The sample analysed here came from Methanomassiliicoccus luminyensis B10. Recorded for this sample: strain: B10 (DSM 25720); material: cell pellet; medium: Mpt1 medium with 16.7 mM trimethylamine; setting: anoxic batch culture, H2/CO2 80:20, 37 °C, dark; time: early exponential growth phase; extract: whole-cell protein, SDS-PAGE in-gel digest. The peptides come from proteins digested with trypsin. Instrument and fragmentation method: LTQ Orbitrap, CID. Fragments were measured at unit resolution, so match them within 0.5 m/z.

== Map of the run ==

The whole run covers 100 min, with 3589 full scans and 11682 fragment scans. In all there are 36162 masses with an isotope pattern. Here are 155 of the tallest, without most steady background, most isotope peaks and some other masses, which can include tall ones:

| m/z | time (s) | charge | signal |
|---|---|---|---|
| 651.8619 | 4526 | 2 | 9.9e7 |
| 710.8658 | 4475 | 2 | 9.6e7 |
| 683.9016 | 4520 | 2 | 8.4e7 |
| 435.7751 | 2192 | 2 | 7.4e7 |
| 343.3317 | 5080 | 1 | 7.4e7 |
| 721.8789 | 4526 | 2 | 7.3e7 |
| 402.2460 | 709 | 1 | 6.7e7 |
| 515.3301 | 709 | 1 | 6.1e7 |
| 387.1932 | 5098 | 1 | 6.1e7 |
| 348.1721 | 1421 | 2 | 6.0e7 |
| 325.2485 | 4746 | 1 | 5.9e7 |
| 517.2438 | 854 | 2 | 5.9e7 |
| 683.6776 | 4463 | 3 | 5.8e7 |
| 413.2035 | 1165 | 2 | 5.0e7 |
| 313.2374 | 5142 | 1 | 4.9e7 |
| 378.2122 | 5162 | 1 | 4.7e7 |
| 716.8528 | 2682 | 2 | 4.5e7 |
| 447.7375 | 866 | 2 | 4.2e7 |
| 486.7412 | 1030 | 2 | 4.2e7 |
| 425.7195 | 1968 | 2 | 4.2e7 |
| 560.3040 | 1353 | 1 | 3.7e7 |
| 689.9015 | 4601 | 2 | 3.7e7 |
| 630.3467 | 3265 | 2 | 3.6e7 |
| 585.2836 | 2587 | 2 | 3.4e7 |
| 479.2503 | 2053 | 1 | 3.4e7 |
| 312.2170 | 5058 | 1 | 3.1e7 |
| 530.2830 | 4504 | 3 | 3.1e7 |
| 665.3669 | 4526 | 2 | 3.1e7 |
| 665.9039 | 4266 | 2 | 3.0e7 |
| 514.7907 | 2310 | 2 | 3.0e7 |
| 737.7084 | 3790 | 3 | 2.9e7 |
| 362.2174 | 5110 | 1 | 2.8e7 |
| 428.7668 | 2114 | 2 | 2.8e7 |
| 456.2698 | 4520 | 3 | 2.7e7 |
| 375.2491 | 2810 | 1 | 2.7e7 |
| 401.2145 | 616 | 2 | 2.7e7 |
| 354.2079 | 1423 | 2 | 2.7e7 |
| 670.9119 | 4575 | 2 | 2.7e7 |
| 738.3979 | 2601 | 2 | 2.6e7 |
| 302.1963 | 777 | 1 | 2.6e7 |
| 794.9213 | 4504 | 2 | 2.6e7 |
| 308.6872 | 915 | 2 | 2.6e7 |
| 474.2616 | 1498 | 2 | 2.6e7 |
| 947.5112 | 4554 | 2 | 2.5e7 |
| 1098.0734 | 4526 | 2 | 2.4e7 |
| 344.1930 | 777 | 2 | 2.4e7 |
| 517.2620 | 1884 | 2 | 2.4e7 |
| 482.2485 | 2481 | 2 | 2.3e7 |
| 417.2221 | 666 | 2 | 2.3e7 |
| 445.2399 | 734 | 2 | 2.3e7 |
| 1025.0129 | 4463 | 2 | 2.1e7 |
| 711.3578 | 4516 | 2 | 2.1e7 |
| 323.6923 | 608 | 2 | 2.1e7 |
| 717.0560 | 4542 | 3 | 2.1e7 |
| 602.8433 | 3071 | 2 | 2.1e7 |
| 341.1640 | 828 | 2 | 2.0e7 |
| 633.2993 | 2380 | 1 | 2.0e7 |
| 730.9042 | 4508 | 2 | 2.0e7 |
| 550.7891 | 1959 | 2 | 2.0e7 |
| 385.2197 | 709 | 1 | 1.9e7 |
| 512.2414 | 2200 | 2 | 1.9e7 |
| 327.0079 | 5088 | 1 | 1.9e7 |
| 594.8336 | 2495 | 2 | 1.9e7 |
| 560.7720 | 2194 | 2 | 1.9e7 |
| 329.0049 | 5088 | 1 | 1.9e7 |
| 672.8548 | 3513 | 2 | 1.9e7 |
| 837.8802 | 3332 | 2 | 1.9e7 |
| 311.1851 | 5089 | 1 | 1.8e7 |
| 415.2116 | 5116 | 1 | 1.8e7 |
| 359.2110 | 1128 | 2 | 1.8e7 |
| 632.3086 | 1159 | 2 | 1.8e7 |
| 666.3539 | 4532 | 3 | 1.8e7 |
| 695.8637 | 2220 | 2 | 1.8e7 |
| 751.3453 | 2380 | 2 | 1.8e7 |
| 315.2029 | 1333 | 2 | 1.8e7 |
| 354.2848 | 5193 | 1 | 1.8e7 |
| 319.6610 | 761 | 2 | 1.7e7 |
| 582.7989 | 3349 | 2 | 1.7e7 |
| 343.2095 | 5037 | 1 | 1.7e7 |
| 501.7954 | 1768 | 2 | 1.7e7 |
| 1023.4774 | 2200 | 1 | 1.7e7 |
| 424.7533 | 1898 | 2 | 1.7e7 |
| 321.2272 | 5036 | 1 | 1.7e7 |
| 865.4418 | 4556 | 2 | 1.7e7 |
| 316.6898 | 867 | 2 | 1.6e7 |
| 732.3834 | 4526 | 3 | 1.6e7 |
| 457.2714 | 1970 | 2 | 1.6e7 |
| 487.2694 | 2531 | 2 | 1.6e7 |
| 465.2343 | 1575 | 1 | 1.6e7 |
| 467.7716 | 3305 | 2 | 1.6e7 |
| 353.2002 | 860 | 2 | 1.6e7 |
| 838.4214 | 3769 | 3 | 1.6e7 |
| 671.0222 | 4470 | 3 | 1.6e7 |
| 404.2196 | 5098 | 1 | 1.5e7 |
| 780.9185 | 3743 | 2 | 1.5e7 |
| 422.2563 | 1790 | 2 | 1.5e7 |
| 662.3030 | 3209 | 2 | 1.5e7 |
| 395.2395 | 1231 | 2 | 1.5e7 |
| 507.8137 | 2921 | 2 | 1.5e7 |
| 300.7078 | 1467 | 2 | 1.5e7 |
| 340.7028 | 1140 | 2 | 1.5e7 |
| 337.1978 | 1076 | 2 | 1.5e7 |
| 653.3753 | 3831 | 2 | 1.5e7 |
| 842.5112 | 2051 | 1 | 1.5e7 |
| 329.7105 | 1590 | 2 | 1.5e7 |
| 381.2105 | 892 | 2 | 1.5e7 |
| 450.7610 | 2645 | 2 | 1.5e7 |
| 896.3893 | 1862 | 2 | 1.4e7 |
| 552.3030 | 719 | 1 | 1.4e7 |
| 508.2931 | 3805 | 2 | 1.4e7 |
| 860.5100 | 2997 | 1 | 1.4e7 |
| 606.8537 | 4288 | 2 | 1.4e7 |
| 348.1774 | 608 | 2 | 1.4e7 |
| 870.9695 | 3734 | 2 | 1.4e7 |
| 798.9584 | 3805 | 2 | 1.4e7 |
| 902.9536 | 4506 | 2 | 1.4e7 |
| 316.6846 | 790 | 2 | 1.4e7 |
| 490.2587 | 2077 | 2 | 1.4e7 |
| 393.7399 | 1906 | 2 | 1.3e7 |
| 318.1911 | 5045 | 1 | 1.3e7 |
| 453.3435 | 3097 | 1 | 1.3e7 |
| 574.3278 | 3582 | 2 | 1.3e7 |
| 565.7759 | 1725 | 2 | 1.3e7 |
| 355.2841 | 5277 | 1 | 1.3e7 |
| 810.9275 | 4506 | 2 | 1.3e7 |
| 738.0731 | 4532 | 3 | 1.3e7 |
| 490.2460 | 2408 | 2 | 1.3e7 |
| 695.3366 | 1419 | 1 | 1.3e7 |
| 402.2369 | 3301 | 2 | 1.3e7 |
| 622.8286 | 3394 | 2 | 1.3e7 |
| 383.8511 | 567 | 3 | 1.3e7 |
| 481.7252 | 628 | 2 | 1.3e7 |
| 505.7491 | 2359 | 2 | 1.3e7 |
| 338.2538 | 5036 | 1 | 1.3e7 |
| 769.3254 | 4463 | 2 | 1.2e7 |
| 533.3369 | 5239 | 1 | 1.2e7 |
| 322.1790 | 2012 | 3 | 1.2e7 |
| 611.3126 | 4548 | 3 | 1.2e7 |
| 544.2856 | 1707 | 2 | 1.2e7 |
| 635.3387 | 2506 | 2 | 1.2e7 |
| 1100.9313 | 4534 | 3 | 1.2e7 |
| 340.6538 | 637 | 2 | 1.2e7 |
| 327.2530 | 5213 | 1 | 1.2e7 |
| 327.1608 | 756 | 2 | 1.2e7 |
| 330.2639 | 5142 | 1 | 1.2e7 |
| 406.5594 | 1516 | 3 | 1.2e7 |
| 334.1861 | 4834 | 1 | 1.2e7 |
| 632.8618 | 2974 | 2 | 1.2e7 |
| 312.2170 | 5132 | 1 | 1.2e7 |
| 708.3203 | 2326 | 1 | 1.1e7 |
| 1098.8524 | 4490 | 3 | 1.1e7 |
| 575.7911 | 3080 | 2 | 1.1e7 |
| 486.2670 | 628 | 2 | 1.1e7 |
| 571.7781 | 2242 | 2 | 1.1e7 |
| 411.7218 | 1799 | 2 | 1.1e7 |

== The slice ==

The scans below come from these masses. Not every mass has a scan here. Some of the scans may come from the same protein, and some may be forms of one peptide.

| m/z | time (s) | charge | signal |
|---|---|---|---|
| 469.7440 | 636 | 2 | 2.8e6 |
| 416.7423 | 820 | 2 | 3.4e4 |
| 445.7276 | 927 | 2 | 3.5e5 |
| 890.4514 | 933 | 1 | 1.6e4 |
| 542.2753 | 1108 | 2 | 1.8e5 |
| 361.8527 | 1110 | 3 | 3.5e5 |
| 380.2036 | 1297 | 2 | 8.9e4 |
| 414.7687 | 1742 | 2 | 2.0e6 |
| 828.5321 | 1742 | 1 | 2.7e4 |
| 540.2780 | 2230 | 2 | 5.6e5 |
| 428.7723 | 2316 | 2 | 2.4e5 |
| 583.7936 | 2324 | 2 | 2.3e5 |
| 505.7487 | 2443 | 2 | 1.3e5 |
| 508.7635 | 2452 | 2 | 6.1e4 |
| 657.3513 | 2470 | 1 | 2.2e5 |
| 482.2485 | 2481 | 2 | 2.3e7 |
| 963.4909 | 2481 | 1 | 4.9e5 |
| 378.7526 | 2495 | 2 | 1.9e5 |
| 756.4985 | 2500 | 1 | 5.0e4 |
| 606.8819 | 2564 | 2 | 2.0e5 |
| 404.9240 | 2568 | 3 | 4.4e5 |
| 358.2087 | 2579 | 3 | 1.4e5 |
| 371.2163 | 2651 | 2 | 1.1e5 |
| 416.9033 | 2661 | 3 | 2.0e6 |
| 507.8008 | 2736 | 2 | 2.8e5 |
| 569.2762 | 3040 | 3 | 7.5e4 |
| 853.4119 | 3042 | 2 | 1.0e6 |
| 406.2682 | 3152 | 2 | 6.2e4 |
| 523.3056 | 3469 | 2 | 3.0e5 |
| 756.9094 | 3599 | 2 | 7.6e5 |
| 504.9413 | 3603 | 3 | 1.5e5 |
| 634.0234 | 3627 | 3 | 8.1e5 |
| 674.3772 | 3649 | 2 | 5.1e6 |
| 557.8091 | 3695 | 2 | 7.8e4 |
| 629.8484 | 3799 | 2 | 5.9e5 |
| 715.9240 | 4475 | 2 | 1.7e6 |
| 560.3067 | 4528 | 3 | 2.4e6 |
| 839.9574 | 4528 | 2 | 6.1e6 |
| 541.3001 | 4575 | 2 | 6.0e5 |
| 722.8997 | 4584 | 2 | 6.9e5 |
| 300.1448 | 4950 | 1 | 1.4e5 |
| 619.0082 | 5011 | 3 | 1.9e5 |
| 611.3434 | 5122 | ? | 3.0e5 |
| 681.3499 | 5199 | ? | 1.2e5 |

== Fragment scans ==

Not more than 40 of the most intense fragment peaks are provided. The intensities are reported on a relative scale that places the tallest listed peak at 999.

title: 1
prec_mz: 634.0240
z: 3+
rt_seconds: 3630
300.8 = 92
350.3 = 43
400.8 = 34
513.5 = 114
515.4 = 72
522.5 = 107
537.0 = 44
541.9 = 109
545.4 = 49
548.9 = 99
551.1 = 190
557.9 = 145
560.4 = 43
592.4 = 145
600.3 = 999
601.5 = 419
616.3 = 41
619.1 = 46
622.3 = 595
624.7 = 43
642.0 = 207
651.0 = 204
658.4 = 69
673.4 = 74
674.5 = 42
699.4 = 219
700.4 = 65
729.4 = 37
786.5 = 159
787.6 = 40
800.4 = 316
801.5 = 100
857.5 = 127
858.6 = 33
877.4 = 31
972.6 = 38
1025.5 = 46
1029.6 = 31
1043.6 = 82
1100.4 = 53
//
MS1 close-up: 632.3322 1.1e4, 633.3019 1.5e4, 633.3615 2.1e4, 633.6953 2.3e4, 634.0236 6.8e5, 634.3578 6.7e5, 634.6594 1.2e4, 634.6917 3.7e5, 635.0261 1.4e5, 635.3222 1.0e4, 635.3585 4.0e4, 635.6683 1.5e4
Hits:
  QIEAISAAMIKAIKNGNK	35%
Ion assignments:
mz,ion
560.4,y5

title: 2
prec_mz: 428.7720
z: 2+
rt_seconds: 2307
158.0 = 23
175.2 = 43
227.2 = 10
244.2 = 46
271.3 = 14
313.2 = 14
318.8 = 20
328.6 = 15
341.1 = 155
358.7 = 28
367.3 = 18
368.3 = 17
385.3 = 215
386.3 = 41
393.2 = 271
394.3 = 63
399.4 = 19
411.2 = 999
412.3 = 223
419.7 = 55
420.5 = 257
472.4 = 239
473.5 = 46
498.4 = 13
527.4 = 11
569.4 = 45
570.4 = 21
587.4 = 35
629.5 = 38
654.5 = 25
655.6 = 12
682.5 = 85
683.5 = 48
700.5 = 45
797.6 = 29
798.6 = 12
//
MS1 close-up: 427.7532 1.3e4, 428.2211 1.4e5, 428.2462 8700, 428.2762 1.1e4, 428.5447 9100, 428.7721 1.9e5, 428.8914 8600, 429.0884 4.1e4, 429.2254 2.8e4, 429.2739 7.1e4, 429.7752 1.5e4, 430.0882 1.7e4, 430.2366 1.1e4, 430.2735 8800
Hits:
  RLDIALR	99%
From: Small ribosomal subunit protein uS7 (rps7, U5Q581, Methanomassiliicoccus intestinalis)
Ion assignments:
mz,ion
175.2,y1
367.3,b3-H2O
385.3,b3
386.3,b3 isotope
472.4,y4
473.5,y4 isotope
498.4,b4
587.4,y5
654.5,a6
682.5,b6
700.5,y6

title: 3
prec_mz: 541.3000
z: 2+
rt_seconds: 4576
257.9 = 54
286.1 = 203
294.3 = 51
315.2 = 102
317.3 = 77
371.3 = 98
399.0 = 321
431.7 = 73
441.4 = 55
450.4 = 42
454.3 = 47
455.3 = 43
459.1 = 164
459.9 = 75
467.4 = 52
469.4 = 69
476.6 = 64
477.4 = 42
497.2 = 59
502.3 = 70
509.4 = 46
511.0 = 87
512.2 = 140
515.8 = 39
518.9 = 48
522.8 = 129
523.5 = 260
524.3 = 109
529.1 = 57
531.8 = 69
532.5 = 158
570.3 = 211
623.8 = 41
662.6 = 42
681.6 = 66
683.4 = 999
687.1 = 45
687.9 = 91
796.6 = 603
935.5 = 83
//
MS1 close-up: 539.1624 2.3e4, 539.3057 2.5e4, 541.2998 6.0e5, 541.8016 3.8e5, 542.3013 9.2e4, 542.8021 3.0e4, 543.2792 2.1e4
Hits:
  DGLILEFFK	99%
From: A-type ATP synthase subunit D (atpD, R9T3X9, Methanomassiliicoccus intestinalis)
Ion assignments:
mz,ion
286.1,b3
294.3,y2
399.0,y6++ or b4
441.4,y3
512.2,b5
532.5,p-H2O++
570.3,y4
683.4,y5
796.6,y6
935.5,b8

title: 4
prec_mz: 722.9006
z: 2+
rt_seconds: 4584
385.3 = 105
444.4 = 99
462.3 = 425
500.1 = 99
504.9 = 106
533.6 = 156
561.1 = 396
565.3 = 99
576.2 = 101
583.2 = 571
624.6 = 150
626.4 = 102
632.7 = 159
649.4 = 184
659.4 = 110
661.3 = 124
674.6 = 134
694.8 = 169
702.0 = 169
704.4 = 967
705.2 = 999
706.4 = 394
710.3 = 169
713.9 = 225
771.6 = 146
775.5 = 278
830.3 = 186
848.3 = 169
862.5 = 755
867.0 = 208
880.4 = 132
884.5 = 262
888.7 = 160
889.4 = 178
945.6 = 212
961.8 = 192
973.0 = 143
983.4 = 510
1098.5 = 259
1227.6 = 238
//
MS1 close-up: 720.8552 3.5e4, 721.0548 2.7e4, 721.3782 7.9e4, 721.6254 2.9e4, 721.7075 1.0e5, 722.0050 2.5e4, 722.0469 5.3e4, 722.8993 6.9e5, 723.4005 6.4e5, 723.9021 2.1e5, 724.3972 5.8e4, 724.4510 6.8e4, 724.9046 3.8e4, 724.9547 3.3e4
Hits:
  GIVDVVSTLVDEAK	99%
From: DNA polymerase sliding clamp (pcn, R9TC77, Methanomassiliicoccus intestinalis)
Ion assignments:
mz,ion
385.3,b4
462.3,y4
561.1,y5
565.3,b6-H2O
583.2,b6
674.6,y6
713.9,p-H2O++
771.6,b8
775.5,y7
862.5,y8
884.5,b9
983.4,b10
1098.5,b11
1227.6,b12

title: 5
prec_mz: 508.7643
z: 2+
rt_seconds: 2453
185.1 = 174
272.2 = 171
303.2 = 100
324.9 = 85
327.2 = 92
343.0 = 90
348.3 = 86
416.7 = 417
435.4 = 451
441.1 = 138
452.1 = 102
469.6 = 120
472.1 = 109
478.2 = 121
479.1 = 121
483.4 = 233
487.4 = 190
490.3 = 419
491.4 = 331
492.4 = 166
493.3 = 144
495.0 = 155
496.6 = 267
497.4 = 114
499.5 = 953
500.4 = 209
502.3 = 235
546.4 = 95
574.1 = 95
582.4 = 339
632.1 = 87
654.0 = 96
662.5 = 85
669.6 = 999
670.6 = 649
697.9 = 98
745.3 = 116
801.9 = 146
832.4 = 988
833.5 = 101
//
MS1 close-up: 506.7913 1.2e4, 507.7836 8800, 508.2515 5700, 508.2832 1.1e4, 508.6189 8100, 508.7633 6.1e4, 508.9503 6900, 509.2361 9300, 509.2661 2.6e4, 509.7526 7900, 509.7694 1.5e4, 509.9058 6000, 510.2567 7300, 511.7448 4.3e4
Hits:
  LAYYAYPR	95%
From: acetate--CoA ligase (MMINT_01600, R9T891, Methanomassiliicoccus intestinalis)
Ion assignments:
mz,ion
185.1,b2
272.2,y2
348.3,b3
416.7,y6++
435.4,y3
499.5,p-H2O++
582.4,b5
669.6,y5
745.3,b6
832.4,y6
833.5,y6 isotope

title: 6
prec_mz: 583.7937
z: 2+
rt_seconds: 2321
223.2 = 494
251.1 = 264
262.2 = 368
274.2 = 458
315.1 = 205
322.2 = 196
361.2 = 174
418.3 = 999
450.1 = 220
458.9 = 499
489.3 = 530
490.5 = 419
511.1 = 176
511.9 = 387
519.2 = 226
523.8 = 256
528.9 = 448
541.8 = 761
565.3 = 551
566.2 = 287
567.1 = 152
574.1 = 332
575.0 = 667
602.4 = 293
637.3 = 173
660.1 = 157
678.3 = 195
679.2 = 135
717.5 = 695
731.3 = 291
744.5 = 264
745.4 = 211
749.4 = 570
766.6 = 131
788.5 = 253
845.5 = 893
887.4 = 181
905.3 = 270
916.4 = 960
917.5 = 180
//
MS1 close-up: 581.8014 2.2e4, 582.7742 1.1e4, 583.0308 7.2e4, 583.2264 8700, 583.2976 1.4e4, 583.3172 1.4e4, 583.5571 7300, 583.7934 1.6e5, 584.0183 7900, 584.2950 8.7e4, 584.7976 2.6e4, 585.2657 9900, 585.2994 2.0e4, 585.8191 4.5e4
Hits:
  SYAGADLAGVSR	99%
From: Methyl-viologen-reducing hydrogenase delta subunit (MMINT_04820, U5Q570, Methanomassiliicoccus intestinalis)
Ion assignments:
mz,ion
223.2,a2
251.1,b2
262.2,y2
322.2,b3
361.2,y3 or b4-H2O
418.3,y4
450.1,b5
458.9,y10++
489.3,y5
565.3,b6
575.0,p-H2O++
602.4,y6
678.3,b7
717.5,y7
731.3,b8-H2O
749.4,b8
788.5,y8
845.5,y9
887.4,b10-H2O
916.4,y10
917.5,y10 isotope

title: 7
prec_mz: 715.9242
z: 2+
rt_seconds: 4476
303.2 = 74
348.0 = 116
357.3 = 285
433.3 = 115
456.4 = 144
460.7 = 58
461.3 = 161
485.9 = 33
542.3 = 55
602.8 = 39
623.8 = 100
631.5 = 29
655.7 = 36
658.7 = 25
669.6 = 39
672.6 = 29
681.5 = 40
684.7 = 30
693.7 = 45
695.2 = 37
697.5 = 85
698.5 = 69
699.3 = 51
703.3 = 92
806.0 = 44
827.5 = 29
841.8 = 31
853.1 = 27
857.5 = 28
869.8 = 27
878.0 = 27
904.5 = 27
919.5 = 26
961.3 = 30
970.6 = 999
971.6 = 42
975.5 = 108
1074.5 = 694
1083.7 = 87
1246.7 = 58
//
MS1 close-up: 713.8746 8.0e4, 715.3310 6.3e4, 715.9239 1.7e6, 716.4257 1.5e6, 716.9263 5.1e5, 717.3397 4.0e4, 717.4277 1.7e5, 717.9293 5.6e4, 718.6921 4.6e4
Hits:
  AIYIPFAQAVPLK	99%
From: CoB--CoM heterodisulfide reductase iron-sulfur subunit A (MMINT_04810, R9T911, Methanomassiliicoccus intestinalis)
Ion assignments:
mz,ion
348.0,b3
357.3,y3
433.3,a4
456.4,y4
461.3,b4
485.9,y9++
542.3,y10++
623.8,y11++
904.5,b8
970.6,y9
971.6,y9 isotope
975.5,b9
1074.5,b10
1083.7,y10
1246.7,y11

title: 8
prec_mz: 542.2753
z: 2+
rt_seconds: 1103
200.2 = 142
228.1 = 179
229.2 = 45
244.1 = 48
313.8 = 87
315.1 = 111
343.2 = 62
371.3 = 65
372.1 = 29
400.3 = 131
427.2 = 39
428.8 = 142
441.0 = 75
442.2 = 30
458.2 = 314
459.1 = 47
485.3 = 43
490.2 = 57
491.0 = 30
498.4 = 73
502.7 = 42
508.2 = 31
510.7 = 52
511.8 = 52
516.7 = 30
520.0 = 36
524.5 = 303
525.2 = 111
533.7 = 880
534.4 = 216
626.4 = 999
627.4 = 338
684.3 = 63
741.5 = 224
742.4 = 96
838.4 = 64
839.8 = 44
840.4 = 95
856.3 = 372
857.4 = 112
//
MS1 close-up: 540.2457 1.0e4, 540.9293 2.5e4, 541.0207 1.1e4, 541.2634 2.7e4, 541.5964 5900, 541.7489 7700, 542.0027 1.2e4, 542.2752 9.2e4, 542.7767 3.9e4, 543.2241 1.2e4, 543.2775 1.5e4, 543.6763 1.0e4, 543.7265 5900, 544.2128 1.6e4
Hits:
  NLDDPERPK	99%
From: CoB--CoM heterodisulfide reductase (MMINT_03230, R9T8P4, Methanomassiliicoccus intestinalis)
Ion assignments:
mz,ion
200.2,a2
228.1,b2
244.1,y2
313.8,y5++
315.1,a3
343.2,b3
371.3,y6++
400.3,y3
428.8,y7++
458.2,b4
459.1,b4 isotope
485.3,y8++
533.7,p-H2O++
626.4,y5
627.4,y5 isotope
684.3,b6
741.5,y6
742.4,y6 isotope
838.4,y7-H2O
840.4,b7
856.3,y7
857.4,y7 isotope

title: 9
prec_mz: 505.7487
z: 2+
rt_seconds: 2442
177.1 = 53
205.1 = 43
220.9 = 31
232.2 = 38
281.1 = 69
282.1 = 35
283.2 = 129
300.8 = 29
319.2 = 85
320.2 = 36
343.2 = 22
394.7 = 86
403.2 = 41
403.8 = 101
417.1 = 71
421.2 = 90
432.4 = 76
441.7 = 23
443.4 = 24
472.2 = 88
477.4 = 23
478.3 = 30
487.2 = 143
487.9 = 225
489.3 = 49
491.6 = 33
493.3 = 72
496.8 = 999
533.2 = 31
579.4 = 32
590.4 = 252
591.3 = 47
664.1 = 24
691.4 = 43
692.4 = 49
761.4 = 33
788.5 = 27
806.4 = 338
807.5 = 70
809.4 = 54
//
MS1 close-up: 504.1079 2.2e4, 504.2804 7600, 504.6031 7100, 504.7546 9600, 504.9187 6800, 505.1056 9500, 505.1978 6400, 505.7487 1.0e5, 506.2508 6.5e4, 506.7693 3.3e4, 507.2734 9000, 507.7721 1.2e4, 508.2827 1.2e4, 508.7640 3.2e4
Hits:
  GFDTGTLSGR	99%
From: Methyl-coenzyme M reductase subunit gamma (MMINT_15650, R9T7E3, Methanomassiliicoccus intestinalis)
Ion assignments:
mz,ion
177.1,a2
205.1,b2
232.2,y2
319.2,y3
320.2,b3
394.7,y8-H2O++
403.2,b4-H2O
403.8,y8++
421.2,b4
432.4,y4
477.4,y9++
478.3,b5
496.8,p-H2O++
590.4,y6
591.3,y6 isotope
691.4,y7
692.4,b7
761.4,b8-H2O
788.5,y8-H2O
806.4,y8
807.5,y8 isotope

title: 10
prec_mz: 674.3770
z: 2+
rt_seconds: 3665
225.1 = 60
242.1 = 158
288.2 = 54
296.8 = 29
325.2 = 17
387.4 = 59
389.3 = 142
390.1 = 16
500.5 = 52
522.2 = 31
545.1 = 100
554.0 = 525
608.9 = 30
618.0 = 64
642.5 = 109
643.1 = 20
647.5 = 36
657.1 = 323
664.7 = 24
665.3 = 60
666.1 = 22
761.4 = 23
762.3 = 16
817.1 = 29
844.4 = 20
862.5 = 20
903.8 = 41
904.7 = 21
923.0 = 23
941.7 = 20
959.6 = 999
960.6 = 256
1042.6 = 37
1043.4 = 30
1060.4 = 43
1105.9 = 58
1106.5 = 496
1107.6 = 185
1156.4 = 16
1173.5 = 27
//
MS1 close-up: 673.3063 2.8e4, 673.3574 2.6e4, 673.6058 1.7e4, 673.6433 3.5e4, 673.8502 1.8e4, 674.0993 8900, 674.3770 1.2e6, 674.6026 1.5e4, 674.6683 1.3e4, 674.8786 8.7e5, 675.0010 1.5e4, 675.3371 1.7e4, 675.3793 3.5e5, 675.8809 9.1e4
Hits:
  LQM(ox)PTNFLVIR	99%
From: Methyl-viologen-reducing hydrogenase delta subunit (MMINT_04820, U5Q570, Methanomassiliicoccus intestinalis)
Ion assignments:
mz,ion
225.1,b2-NH3
242.1,b2
288.2,y2
387.4,y3
389.3,b3
390.1,b3 isotope
500.5,y4
545.1,y9-H2O++
554.0,y9++
618.0,y10++
647.5,y5
665.3,p-H2O++
761.4,y6
844.4,y7-H2O
862.5,y7
941.7,y8-H2O
959.6,y8
960.6,y8 isotope
1042.6,b9-H2O
1106.5,y9
1107.6,y9 isotope
1173.5,b10

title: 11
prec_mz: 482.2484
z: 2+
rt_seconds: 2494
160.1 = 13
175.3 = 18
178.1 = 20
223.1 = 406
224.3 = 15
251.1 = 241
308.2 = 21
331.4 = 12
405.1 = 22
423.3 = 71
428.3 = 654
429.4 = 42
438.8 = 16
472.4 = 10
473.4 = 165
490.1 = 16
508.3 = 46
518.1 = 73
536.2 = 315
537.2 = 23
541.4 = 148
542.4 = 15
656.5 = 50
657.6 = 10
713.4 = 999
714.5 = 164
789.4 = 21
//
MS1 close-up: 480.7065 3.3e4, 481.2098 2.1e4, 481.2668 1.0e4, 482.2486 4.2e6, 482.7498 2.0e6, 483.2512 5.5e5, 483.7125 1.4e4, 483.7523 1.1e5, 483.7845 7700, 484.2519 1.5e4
Hits:
  SYGDIPGVR	99%
From: Small ribosomal subunit protein uS12 (rps12P, R9T812, Methanomassiliicoccus intestinalis)
Ion assignments:
mz,ion
175.3,y1
223.1,a2
251.1,b2
308.2,b3
405.1,b4-H2O
423.3,b4
428.3,y4
429.4,y4 isotope
473.4,p-H2O++
508.3,a5
518.1,b5-H2O
536.2,b5
537.2,b5 isotope
541.4,y5
542.4,y5 isotope
656.5,y6
657.6,y6 isotope
713.4,y7
714.5,y7 isotope
789.4,b8

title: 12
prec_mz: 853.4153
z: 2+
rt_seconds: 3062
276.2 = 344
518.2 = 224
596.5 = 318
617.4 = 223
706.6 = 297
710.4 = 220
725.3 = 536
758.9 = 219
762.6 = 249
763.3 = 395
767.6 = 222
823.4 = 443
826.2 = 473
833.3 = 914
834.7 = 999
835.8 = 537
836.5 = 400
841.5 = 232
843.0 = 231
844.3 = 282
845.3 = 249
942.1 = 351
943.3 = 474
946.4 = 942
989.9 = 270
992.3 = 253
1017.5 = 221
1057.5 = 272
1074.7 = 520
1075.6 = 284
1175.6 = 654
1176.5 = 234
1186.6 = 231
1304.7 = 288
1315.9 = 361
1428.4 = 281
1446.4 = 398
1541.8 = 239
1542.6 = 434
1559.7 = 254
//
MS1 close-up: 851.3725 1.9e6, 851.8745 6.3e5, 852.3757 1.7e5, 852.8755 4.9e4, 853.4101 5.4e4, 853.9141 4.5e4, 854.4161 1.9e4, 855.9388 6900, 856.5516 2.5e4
Hits:
  TADNETQLSEDEILK	90%
From: Methyl-viologen-reducing hydrogenase subunit G (MMINT_04830, R9T554, Methanomassiliicoccus intestinalis)
Ion assignments:
mz,ion
617.4,y5
767.6,y13++
833.3,y7
844.3,p-H2O++
946.4,y8
1057.5,y9-NH3
1074.7,y9
1075.6,y9 isotope
1175.6,y10
1176.5,y10 isotope
1186.6,b11-H2O
1304.7,y11
1542.6,b14-NH3
1559.7,b14

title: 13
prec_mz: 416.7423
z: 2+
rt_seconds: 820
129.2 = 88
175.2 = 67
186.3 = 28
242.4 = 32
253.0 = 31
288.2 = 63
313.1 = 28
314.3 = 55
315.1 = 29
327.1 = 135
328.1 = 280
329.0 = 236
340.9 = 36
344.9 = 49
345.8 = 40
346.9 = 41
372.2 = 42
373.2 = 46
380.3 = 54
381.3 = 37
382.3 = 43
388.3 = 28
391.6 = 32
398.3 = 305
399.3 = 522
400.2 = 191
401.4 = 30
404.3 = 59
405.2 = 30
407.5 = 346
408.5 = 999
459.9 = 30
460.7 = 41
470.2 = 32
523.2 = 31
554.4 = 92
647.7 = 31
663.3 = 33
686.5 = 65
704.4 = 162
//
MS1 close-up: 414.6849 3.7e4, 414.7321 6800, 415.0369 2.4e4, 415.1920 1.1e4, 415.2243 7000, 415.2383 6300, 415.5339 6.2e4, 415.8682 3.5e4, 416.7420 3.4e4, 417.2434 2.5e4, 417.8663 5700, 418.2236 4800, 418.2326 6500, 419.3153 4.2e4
Hits:
  KDETLVK	80%
From: Transcriptional regulator, TrmB (MMINT_05580, R9T5S4, Methanomassiliicoccus intestinalis), if the peptide is right
Ion assignments:
mz,ion
129.2,y1-H2O
373.2,b3
407.5,p-H2O++
704.4,y6

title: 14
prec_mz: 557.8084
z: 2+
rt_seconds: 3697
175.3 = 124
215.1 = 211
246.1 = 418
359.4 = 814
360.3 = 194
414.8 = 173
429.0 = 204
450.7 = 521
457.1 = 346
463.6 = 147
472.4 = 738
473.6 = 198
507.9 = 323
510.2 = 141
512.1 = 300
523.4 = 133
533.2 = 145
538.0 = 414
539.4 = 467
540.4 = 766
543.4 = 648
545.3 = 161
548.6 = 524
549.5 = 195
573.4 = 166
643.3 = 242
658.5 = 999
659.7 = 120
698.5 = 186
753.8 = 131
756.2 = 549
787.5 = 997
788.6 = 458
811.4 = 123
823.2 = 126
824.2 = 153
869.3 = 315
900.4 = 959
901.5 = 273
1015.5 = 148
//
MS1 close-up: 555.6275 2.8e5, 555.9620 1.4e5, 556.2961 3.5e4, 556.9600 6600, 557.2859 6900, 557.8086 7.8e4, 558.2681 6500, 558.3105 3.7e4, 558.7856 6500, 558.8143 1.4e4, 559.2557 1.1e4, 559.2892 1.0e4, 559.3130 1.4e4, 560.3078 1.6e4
Hits:
  VDIDEAIIAR	98%
From: RNA-associated protein (MMINT_04780, R9T553, Methanomassiliicoccus intestinalis)
Ion assignments:
mz,ion
175.3,y1
215.1,b2
246.1,y2
359.4,y3
360.3,y3 isotope
450.7,y8++
472.4,y4
473.6,y4 isotope
543.4,y5
548.6,p-H2O++
643.3,b6
756.2,b7
787.5,y7
788.6,y7 isotope
869.3,b8
900.4,y8
901.5,y8 isotope
1015.5,y9

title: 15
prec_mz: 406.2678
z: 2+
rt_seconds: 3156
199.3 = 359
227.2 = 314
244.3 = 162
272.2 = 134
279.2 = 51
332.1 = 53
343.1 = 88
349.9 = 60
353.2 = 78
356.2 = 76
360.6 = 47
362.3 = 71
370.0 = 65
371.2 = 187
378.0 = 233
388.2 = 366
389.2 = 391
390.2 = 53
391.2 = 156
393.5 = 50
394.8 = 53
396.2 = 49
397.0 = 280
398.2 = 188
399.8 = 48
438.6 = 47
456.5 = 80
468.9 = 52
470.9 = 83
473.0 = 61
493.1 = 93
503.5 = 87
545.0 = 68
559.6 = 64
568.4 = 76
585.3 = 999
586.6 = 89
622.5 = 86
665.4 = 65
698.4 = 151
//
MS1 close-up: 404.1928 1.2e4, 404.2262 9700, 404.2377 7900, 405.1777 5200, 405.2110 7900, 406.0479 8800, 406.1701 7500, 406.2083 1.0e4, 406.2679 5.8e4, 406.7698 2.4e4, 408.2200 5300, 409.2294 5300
Hits:
  LLELVPK	99%
From: Cell division protein FtsZ (ftsZ, R9T949, Methanomassiliicoccus intestinalis)
Ion assignments:
mz,ion
199.3,a2
227.2,b2
244.3,y2
343.1,y3
349.9,y6++
356.2,b3
397.0,p-H2O++
456.5,y4
585.3,y5
665.4,b6
698.4,y6

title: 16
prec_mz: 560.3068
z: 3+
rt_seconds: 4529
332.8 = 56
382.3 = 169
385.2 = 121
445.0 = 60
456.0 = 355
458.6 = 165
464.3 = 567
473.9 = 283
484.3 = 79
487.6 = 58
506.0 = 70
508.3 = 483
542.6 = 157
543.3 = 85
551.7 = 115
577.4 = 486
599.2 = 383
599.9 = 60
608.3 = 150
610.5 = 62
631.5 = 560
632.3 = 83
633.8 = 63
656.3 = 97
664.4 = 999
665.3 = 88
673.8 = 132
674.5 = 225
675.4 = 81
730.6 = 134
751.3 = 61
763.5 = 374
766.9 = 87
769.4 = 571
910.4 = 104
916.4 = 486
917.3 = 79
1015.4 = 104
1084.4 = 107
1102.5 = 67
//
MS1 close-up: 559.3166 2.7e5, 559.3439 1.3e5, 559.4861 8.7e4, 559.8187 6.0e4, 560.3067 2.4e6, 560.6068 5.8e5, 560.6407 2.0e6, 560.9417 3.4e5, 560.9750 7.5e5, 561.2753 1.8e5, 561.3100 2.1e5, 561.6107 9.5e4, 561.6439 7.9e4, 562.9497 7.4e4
Hits:
  IGDVVDGIFVSLPGYK	99%
From: Small ribosomal subunit protein eS6 (rps6e, R9T8X7, Methanomassiliicoccus intestinalis)
Ion assignments:
mz,ion
332.8,y6++
382.3,y7++
385.2,b4 or b8++
456.0,y8++
458.6,b9++
464.3,y4
484.3,b5
508.3,b10++
551.7,b11++
577.4,y5
599.2,b6
608.3,b12++
656.3,b7
664.4,y6
665.3,y6 isotope
751.3,b8-H2O
763.5,y7
766.9,b15++
769.4,b8
910.4,y8
916.4,b9
917.3,b9 isotope
1015.4,b10
1102.5,b11

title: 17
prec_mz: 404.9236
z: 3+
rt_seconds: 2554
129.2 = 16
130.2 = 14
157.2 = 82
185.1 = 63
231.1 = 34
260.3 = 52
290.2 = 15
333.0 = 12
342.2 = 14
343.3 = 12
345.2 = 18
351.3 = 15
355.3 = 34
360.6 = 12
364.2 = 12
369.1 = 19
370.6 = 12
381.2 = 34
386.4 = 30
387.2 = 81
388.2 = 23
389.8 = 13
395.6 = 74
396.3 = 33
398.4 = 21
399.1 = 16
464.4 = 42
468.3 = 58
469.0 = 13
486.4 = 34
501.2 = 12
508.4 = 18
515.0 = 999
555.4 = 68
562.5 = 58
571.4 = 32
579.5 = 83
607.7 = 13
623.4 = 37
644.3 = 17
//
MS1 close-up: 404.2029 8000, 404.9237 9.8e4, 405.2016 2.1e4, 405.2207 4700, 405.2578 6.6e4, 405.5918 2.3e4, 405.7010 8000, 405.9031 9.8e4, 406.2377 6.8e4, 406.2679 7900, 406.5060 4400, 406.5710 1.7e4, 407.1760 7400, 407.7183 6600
Hits:
  AITIISKPELK	99%
From: CoB--CoM heterodisulfide reductase iron-sulfur subunit A (MMINT_04810, R9T911, Methanomassiliicoccus intestinalis)
Ion assignments:
mz,ion
157.2,a2
185.1,b2
260.3,y2
464.4,y8++
486.4,y4
515.0,y9++

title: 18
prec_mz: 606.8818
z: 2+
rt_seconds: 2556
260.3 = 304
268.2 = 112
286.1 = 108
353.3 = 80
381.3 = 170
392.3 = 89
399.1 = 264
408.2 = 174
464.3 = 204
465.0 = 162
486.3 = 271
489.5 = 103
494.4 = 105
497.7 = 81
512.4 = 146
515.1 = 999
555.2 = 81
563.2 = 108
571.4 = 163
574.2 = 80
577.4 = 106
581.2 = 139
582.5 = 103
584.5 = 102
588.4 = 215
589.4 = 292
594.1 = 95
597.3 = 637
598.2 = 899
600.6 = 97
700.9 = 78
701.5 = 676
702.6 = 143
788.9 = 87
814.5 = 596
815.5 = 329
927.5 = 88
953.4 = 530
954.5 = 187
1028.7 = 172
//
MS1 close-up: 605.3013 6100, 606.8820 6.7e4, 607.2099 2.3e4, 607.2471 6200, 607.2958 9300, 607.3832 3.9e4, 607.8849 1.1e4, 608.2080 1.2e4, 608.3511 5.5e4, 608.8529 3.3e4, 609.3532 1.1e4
Same neutral mass as scan 17, in a different charge state and at about the same time. Recurring here: that scan's y2, y4, y8++ and y9++.
Hits:
  AITIISKPELK	99%
From: CoB--CoM heterodisulfide reductase iron-sulfur subunit A (MMINT_04810, R9T911, Methanomassiliicoccus intestinalis)
Ion assignments:
mz,ion
260.3,y2
268.2,b3-H2O
286.1,b3
381.3,b4-H2O
399.1,b4
464.3,y8++
486.3,y4
494.4,b5-H2O
512.4,b5
515.1,y9++
571.4,y10++ or a6
581.2,b6-H2O
598.2,p-H2O++
701.5,y6
702.6,y6 isotope
814.5,y7
815.5,y7 isotope
927.5,y8
953.4,b9
954.5,b9 isotope
1028.7,y9

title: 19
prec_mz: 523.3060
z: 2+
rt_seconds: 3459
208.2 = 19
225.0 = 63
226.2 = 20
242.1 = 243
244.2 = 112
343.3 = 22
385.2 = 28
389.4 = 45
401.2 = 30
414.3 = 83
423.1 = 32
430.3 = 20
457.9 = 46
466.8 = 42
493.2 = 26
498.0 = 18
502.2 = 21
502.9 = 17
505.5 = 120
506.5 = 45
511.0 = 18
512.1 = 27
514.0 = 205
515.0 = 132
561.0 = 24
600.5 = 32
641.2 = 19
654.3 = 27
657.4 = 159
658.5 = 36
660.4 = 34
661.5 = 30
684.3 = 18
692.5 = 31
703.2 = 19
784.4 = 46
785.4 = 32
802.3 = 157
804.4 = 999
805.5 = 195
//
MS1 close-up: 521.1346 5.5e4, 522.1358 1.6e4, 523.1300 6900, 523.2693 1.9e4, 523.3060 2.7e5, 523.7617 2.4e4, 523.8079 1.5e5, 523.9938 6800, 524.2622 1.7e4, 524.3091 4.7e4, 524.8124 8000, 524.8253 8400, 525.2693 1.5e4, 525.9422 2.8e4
Hits:
  LQFGGISVPK	99%
From: Small ribosomal subunit protein uS7 (rps7, U5Q581, Methanomassiliicoccus intestinalis)
Ion assignments:
mz,ion
225.0,b2-NH3
242.1,b2
244.2,y2
343.3,y3
389.4,b3
466.8,y9++
600.5,y6
657.4,y7
658.5,y7 isotope
784.4,b8-H2O
802.3,b8
804.4,y8
805.5,y8 isotope

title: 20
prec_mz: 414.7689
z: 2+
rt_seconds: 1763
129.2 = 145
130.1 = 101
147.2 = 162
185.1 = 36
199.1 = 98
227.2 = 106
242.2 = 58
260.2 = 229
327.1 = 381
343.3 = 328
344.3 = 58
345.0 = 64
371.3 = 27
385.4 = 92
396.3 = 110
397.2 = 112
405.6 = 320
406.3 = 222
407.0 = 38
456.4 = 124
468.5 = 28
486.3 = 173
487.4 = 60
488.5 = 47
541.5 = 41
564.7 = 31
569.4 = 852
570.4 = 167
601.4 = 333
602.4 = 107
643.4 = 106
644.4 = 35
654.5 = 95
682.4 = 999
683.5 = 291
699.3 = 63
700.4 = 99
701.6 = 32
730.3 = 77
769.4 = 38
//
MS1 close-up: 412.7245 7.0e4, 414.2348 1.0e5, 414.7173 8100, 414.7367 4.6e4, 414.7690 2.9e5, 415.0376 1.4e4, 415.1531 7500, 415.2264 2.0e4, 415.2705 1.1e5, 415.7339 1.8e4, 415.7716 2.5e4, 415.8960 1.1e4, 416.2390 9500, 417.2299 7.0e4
Hits:
  RADLILK	95%
From: Large ribosomal subunit protein uL13 (rpl13, R9TBX8, Methanomassiliicoccus intestinalis)
Ion assignments:
mz,ion
129.2,a1 or y1-H2O
147.2,y1
242.2,y2-H2O
260.2,y2
343.3,b3
405.6,p-H2O++
456.4,b4
486.3,y4
487.4,y4 isotope
541.5,a5
569.4,b5
570.4,b5 isotope
601.4,y5
602.4,y5 isotope
654.5,y6-H2O or a6
682.4,b6
683.5,b6 isotope

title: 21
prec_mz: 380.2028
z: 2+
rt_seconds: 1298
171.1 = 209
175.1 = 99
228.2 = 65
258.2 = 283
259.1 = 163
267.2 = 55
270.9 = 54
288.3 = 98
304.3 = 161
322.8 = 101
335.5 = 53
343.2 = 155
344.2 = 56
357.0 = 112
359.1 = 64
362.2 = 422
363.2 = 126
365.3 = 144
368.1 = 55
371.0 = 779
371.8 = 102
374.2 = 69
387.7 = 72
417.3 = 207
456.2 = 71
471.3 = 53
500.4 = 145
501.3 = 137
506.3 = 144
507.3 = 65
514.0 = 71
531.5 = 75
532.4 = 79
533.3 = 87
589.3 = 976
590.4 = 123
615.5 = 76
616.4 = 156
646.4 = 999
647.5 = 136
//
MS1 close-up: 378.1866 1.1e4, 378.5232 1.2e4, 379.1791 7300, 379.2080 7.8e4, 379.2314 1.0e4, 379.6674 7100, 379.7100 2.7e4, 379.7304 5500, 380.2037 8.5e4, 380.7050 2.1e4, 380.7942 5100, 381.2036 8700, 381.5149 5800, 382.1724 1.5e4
Hits:
  LGGDIER	99%
From: Tyrosine--tRNA ligase (tyrS, R9T5H3, Methanomassiliicoccus intestinalis)
Ion assignments:
mz,ion
171.1,b2
175.1,y1
228.2,b3
304.3,y2
343.2,b4
371.0,p-H2O++
417.3,y3
456.2,b5
532.4,y4
589.3,y5
590.4,y5 isotope
646.4,y6
647.5,y6 isotope

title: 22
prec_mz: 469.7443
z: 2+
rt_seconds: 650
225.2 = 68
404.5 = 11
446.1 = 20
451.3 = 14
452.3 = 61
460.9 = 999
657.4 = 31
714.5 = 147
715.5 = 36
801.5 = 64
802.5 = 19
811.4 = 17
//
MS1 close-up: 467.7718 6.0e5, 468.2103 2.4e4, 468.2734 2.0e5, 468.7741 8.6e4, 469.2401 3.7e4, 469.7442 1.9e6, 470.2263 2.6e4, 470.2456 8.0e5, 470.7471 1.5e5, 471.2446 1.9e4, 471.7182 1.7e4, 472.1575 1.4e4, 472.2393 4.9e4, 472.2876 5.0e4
Hits:
  HSGPGVGATR	90%
From: Small ribosomal subunit protein uS19 (rps19p, R9T4H0, Methanomassiliicoccus intestinalis)
Ion assignments:
mz,ion
225.2,b2
460.9,p-H2O++
657.4,y7
714.5,y8
715.5,y8 isotope
801.5,y9
802.5,y9 isotope

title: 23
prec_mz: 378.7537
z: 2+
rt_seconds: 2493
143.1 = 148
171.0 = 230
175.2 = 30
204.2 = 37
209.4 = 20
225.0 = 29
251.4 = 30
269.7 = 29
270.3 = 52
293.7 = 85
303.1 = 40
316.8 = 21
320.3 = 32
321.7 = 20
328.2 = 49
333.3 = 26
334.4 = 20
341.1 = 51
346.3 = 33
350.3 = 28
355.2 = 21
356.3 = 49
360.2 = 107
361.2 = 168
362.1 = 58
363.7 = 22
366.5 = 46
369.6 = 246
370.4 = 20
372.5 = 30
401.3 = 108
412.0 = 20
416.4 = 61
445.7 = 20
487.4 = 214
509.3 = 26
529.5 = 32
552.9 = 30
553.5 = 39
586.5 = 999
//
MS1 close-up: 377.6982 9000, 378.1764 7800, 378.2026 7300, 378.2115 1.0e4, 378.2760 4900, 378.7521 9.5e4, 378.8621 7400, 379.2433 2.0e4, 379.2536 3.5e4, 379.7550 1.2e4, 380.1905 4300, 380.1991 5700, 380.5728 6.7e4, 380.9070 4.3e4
Hits:
  GLVAIVGK	95%
From: A-type ATP synthase subunit B (atpB, R9T4G3, Methanomassiliicoccus intestinalis)
Ion assignments:
mz,ion
143.1,a2
171.0,b2
204.2,y2
270.3,b3
293.7,y6++
303.1,y3
369.6,p-H2O++
416.4,y4
487.4,y5
553.5,b6
586.5,y6

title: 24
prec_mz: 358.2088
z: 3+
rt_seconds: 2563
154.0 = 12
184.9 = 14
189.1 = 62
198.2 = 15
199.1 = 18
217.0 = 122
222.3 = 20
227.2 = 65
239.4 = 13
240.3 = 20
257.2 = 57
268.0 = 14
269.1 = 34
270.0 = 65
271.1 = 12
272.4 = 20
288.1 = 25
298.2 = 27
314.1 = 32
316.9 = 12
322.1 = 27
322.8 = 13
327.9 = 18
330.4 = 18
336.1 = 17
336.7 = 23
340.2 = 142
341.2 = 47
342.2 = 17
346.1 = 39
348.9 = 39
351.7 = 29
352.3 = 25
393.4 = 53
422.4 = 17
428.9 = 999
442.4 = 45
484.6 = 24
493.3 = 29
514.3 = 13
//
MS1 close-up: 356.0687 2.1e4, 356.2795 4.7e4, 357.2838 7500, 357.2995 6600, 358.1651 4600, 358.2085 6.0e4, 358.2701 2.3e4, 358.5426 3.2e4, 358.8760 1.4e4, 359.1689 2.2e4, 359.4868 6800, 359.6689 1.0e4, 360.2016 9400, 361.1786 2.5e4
Hits:
  SEAIRDLIR	98%
From: Putative nickel-responsive regulator (MMINT_08170, U5Q550, Methanomassiliicoccus intestinalis)
Ion assignments:
mz,ion
189.1,a2
217.0,b2
428.9,y7++
493.3,y8++

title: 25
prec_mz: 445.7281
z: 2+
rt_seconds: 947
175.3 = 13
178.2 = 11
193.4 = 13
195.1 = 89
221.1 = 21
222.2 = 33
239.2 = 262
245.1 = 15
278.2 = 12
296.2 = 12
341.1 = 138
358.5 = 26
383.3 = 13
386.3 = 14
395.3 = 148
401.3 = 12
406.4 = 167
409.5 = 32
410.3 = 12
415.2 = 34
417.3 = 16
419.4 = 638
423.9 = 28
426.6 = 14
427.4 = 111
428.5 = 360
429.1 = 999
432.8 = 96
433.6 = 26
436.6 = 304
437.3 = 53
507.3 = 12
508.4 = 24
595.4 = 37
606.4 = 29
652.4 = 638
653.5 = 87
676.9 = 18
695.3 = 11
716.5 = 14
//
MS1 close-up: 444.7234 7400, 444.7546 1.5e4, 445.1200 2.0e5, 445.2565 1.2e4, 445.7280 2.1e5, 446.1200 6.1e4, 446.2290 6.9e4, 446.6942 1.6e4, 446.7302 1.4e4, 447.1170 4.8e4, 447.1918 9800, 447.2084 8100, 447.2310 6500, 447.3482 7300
Hits:
  THGSLGYR	95%
From: Large ribosomal subunit protein uL30 (rpl30p, R9T536, Methanomassiliicoccus intestinalis)
Ion assignments:
mz,ion
221.1,b2-H2O
222.2,b2-NH3
239.2,b2
395.3,y3
436.6,p-H2O++
508.4,y4
595.4,y5
652.4,y6
653.5,y6 isotope

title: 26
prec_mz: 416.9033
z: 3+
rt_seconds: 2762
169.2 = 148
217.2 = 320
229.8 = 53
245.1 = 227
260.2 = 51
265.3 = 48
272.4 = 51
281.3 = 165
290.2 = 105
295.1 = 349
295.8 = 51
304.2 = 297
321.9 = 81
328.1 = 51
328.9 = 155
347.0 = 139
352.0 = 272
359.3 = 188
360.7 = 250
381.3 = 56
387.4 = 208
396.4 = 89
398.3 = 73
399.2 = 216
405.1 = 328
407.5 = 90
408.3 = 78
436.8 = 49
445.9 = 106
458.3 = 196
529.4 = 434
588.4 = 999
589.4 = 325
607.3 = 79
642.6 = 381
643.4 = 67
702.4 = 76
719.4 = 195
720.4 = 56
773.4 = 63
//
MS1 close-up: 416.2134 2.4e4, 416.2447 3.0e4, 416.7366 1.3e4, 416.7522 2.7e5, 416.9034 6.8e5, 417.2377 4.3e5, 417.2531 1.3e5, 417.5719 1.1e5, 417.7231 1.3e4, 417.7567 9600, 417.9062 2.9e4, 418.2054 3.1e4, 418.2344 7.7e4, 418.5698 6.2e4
Hits:
  ATLENDFVVLK	90%
Ion assignments:
mz,ion
229.8,y4++
260.2,y2
265.3,b5++
352.0,y6-H2O++
359.3,y3
360.7,y6++
396.4,b7++
436.8,b8-H2O++
445.9,b8++
458.3,y4
529.4,b5
702.4,y6-H2O
773.4,b7-H2O

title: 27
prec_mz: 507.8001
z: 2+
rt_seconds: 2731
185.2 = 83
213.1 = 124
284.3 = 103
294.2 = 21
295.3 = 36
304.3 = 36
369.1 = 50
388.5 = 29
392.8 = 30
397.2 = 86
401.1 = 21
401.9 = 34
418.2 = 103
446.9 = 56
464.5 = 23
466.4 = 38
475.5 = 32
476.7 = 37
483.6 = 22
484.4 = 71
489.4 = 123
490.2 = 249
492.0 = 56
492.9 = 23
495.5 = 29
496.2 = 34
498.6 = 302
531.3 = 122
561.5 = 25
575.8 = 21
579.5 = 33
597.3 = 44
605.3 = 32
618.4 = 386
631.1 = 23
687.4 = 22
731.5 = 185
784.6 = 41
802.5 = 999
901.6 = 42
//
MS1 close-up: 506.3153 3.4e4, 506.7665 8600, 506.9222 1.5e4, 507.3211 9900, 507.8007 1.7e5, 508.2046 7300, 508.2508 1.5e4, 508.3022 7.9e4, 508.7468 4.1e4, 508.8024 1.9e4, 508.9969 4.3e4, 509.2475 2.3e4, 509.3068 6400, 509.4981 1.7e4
Hits:
  IVALSINER	99%
From: DNA-directed RNA polymerase subunit Rpo7 (rpo7, U5Q1X5, Methanomassiliicoccus intestinalis)
Ion assignments:
mz,ion
185.2,a2
213.1,b2
284.3,b3
304.3,y2
397.2,b4
401.9,y7++
418.2,y3
466.4,b5-H2O
484.4,b5
498.6,p-H2O++
531.3,y4
579.5,b6-H2O
597.3,b6
618.4,y5
731.5,y6
802.5,y7
901.6,y8

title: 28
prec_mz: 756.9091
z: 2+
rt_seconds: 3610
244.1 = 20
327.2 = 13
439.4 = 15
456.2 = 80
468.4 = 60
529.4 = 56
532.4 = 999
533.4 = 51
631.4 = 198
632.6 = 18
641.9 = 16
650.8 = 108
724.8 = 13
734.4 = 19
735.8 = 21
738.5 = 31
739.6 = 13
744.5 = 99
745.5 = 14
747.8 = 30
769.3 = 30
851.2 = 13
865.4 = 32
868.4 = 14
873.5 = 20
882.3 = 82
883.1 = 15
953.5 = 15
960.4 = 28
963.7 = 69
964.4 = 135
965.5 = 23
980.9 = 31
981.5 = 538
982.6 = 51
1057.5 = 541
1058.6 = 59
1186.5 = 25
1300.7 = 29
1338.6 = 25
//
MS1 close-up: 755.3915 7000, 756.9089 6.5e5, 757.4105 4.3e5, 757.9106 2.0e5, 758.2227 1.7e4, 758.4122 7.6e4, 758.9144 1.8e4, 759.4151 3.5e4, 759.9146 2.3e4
Hits:
  VINEPSELVPM(ox)LR	98%
From: ArsR family transcriptional regulator (A3207_06560, A0A8J8PEA9, Candidatus Methanomassiliicoccus)
Ion assignments:
mz,ion
456.2,b4
529.4,y9++
532.4,y4
533.4,y4 isotope
631.4,y5
632.6,y5 isotope
650.8,y11++
744.5,y6
745.5,y6 isotope
747.8,p-H2O++
769.3,b7
865.4,b8-NH3
873.5,y7
882.3,b8
960.4,y8
963.7,b9-H2O
964.4,b9-NH3
965.5,b9-NH3 isotope
981.5,b9
982.6,b9 isotope
1057.5,y9
1058.6,y9 isotope
1186.5,y10
1300.7,y11
1338.6,b12

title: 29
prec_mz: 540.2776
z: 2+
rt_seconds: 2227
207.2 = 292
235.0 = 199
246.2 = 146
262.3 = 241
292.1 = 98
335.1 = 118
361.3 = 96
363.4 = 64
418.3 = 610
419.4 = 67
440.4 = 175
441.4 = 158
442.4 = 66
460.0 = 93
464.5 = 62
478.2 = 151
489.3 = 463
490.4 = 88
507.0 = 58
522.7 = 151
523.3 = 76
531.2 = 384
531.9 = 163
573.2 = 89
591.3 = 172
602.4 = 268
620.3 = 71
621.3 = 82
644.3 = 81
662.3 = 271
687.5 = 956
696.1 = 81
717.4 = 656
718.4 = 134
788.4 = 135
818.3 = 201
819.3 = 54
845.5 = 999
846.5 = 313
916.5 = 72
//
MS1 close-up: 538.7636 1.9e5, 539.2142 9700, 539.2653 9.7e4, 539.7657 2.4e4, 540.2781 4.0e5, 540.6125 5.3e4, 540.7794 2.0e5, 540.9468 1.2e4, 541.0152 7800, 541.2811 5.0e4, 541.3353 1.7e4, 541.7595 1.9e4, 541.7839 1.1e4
Against scan 6, this peptide measures about 87.03 Da lighter. Recurring here: scan 6's y2, y4, y5, y6, y7, y8, y9 and y10. Moved by the same mass: scan 6's b3 to 235.0 (b2 here), b5 to 363.4 (b4 here), b6 to 478.2 (b5 here), b7 to 591.3 (b6 here), b8 to 662.3 (b7 here).
Hits:
  YAGADLAGVSR	99%
From: Methyl-viologen-reducing hydrogenase delta subunit (MMINT_04820, U5Q570, Methanomassiliicoccus intestinalis)
Ion assignments:
mz,ion
207.2,a2
235.0,b2
262.3,y2
292.1,b3
335.1,a4
361.3,y3
363.4,b4
418.3,y4
419.4,y4 isotope
478.2,b5
489.3,y5
490.4,y5 isotope
531.2,p-H2O++
573.2,b6-H2O
591.3,b6
602.4,y6
644.3,b7-H2O
662.3,b7
717.4,y7
718.4,y7 isotope
788.4,y8
818.3,b9
819.3,b9 isotope
845.5,y9
846.5,y9 isotope
916.5,y10

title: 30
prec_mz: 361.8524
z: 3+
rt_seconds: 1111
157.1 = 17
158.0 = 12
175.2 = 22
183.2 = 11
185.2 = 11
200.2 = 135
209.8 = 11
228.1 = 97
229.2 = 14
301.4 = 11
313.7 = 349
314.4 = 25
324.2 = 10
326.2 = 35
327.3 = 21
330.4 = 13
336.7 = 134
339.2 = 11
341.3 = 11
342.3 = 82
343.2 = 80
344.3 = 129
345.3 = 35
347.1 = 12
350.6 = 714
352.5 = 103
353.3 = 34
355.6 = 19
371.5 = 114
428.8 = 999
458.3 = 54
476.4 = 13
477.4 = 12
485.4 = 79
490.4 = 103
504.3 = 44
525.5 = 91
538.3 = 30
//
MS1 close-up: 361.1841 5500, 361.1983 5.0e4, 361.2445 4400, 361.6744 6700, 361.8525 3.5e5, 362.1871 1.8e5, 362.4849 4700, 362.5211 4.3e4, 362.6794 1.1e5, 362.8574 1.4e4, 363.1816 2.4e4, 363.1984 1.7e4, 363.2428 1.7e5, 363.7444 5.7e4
The same neutral mass as scan 8, in a different charge state and at about the same time. Shared peaks include scan 8's b2, b4, y5++, y6++, y7++ and y8++.
Hits:
  NLDDPERPK	95%
From: CoB--CoM heterodisulfide reductase (MMINT_03230, R9T8P4, Methanomassiliicoccus intestinalis)
Ion assignments:
mz,ion
200.2,a2
228.1,b2
313.7,y5++
326.2,b3-NH3
371.5,y6++
428.8,y7++
458.3,b4
485.4,y8++
538.3,b5-NH3

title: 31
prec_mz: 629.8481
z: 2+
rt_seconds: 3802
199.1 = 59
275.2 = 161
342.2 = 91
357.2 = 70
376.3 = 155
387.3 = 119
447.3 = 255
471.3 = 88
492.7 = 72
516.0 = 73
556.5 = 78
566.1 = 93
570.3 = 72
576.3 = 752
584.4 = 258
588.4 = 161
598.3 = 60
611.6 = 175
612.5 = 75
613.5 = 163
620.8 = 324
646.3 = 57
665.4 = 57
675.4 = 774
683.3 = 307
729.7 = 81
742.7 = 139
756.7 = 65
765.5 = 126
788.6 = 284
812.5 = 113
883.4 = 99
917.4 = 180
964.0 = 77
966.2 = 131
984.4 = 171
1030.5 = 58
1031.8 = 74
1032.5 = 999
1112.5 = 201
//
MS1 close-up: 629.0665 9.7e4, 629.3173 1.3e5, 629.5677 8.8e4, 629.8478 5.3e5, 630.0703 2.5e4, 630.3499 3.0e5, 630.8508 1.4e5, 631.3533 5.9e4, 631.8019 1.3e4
Hits:
  ILDELVEATGAK	99%
From: CoB--CoM heterodisulfide reductase (MMINT_03230, R9T8P4, Methanomassiliicoccus intestinalis)
Ion assignments:
mz,ion
199.1,a2
275.2,y3
342.2,b3
376.3,y4
447.3,y5
471.3,b4
556.5,a5
576.3,y6
584.4,b5
620.8,p-H2O++
665.4,b6-H2O
675.4,y7
683.3,b6
788.6,y8
812.5,b7
883.4,b8
917.4,y9
984.4,b9
1032.5,y10
1112.5,b11

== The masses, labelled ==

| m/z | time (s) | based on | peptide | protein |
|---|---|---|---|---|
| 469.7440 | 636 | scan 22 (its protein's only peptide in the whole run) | HSGPGVGATR | rps19p (rests on one peptide) |
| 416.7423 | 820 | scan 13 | KDETLVK (uncertain) | Transcriptional regulator, TrmB (R9T5S4), if the peptide is right |
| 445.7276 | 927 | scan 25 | THGSLGYR | rpl30p |
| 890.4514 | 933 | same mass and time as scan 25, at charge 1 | THGSLGYR | rpl30p |
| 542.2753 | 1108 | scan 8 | NLDDPERPK | CoB--CoM heterodisulfide reductase (R9T8P4) |
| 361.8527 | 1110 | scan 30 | NLDDPERPK | CoB--CoM heterodisulfide reductase (R9T8P4) |
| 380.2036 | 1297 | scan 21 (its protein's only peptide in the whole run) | LGGDIER | tyrS (rests on one peptide) |
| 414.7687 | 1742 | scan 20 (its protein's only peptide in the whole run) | RADLILK | rpl13 (rests on one peptide) |
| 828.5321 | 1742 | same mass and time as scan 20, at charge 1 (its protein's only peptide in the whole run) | RADLILK | rpl13 (rests on one peptide) |
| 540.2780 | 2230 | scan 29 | YAGADLAGVSR | Methyl-viologen-reducing hydrogenase delta subunit (U5Q570) |
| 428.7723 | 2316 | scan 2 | RLDIALR | rps7 |
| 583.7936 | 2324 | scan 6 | SYAGADLAGVSR | Methyl-viologen-reducing hydrogenase delta subunit (U5Q570) |
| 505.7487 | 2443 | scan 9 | GFDTGTLSGR | Methyl-coenzyme M reductase subunit gamma (R9T7E3) |
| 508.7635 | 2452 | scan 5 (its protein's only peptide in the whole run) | LAYYAYPR | acetate--CoA ligase (R9T891) (rests on one peptide) |
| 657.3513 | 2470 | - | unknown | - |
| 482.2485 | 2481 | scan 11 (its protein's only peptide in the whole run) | SYGDIPGVR | rps12P (rests on one peptide) |
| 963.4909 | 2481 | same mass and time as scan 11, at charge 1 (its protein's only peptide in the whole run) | SYGDIPGVR | rps12P (rests on one peptide) |
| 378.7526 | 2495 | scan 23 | GLVAIVGK | atpB |
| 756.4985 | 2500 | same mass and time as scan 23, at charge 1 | GLVAIVGK | atpB |
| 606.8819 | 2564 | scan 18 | AITIISKPELK | CoB--CoM heterodisulfide reductase iron-sulfur subunit A (R9T911) |
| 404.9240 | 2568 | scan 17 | AITIISKPELK | CoB--CoM heterodisulfide reductase iron-sulfur subunit A (R9T911) |
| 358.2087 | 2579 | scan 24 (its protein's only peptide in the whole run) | SEAIRDLIR | Putative nickel-responsive regulator (U5Q550) (rests on one peptide) |
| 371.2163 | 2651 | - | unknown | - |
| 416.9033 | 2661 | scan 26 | ATLENDFVVLK | - |
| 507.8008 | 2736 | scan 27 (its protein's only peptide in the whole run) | IVALSINER | rpo7 (rests on one peptide) |
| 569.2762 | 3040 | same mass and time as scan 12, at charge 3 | TADNETQLSEDEILK | Methyl-viologen-reducing hydrogenase subunit G (R9T554) |
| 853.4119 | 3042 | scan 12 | TADNETQLSEDEILK | Methyl-viologen-reducing hydrogenase subunit G (R9T554) |
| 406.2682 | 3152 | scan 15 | LLELVPK | ftsZ |
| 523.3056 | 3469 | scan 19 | LQFGGISVPK | rps7 |
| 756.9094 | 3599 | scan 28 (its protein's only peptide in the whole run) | VINEPSELVPM(ox)LR | ArsR family transcriptional regulator (A0A8J8PEA9) (rests on one peptide) |
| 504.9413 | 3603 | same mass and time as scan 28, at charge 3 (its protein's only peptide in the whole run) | VINEPSELVPM(ox)LR | ArsR family transcriptional regulator (A0A8J8PEA9) (rests on one peptide) |
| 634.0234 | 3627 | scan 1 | QIEAISAAMIKAIKNGNK (only a guess) | - |
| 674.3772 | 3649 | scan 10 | LQM(ox)PTNFLVIR | Methyl-viologen-reducing hydrogenase delta subunit (U5Q570) |
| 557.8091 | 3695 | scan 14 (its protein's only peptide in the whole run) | VDIDEAIIAR | RNA-associated protein (R9T553) (rests on one peptide) |
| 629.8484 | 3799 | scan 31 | ILDELVEATGAK | CoB--CoM heterodisulfide reductase (R9T8P4) |
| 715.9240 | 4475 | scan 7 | AIYIPFAQAVPLK | CoB--CoM heterodisulfide reductase iron-sulfur subunit A (R9T911) |
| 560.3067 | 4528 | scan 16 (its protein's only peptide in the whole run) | IGDVVDGIFVSLPGYK | rps6e (rests on one peptide) |
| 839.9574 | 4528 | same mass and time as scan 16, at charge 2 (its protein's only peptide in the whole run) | IGDVVDGIFVSLPGYK | rps6e (rests on one peptide) |
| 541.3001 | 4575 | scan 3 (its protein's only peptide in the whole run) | DGLILEFFK | atpD (rests on one peptide) |
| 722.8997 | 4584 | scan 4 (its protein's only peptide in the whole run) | GIVDVVSTLVDEAK | pcn (rests on one peptide) |
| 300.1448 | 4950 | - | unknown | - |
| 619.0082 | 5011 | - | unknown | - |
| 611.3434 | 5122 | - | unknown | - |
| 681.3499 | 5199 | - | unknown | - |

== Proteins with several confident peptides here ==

- Scans 2 and 19: 2 peptides of Small ribosomal subunit protein uS7 (rps7, U5Q581, Methanomassiliicoccus intestinalis). These scans cover residues 119-128 and 137-143 of its 195 residues.
- Scans 6, 10 and 29: 3 peptides of Methyl-viologen-reducing hydrogenase delta subunit (MMINT_04820, U5Q570, Methanomassiliicoccus intestinalis). These scans cover residues 22-44 of its 153 residues.
- Scans 7, 17 and 18: 2 peptides of CoB--CoM heterodisulfide reductase iron-sulfur subunit A (MMINT_04810, R9T911, Methanomassiliicoccus intestinalis). These scans cover residues 135-147 and 911-921 of its 1007 residues.
- Scans 8, 30 and 31: 2 peptides of CoB--CoM heterodisulfide reductase (MMINT_03230, R9T8P4, Methanomassiliicoccus intestinalis). These scans cover residues 164-184 of its 273 residues.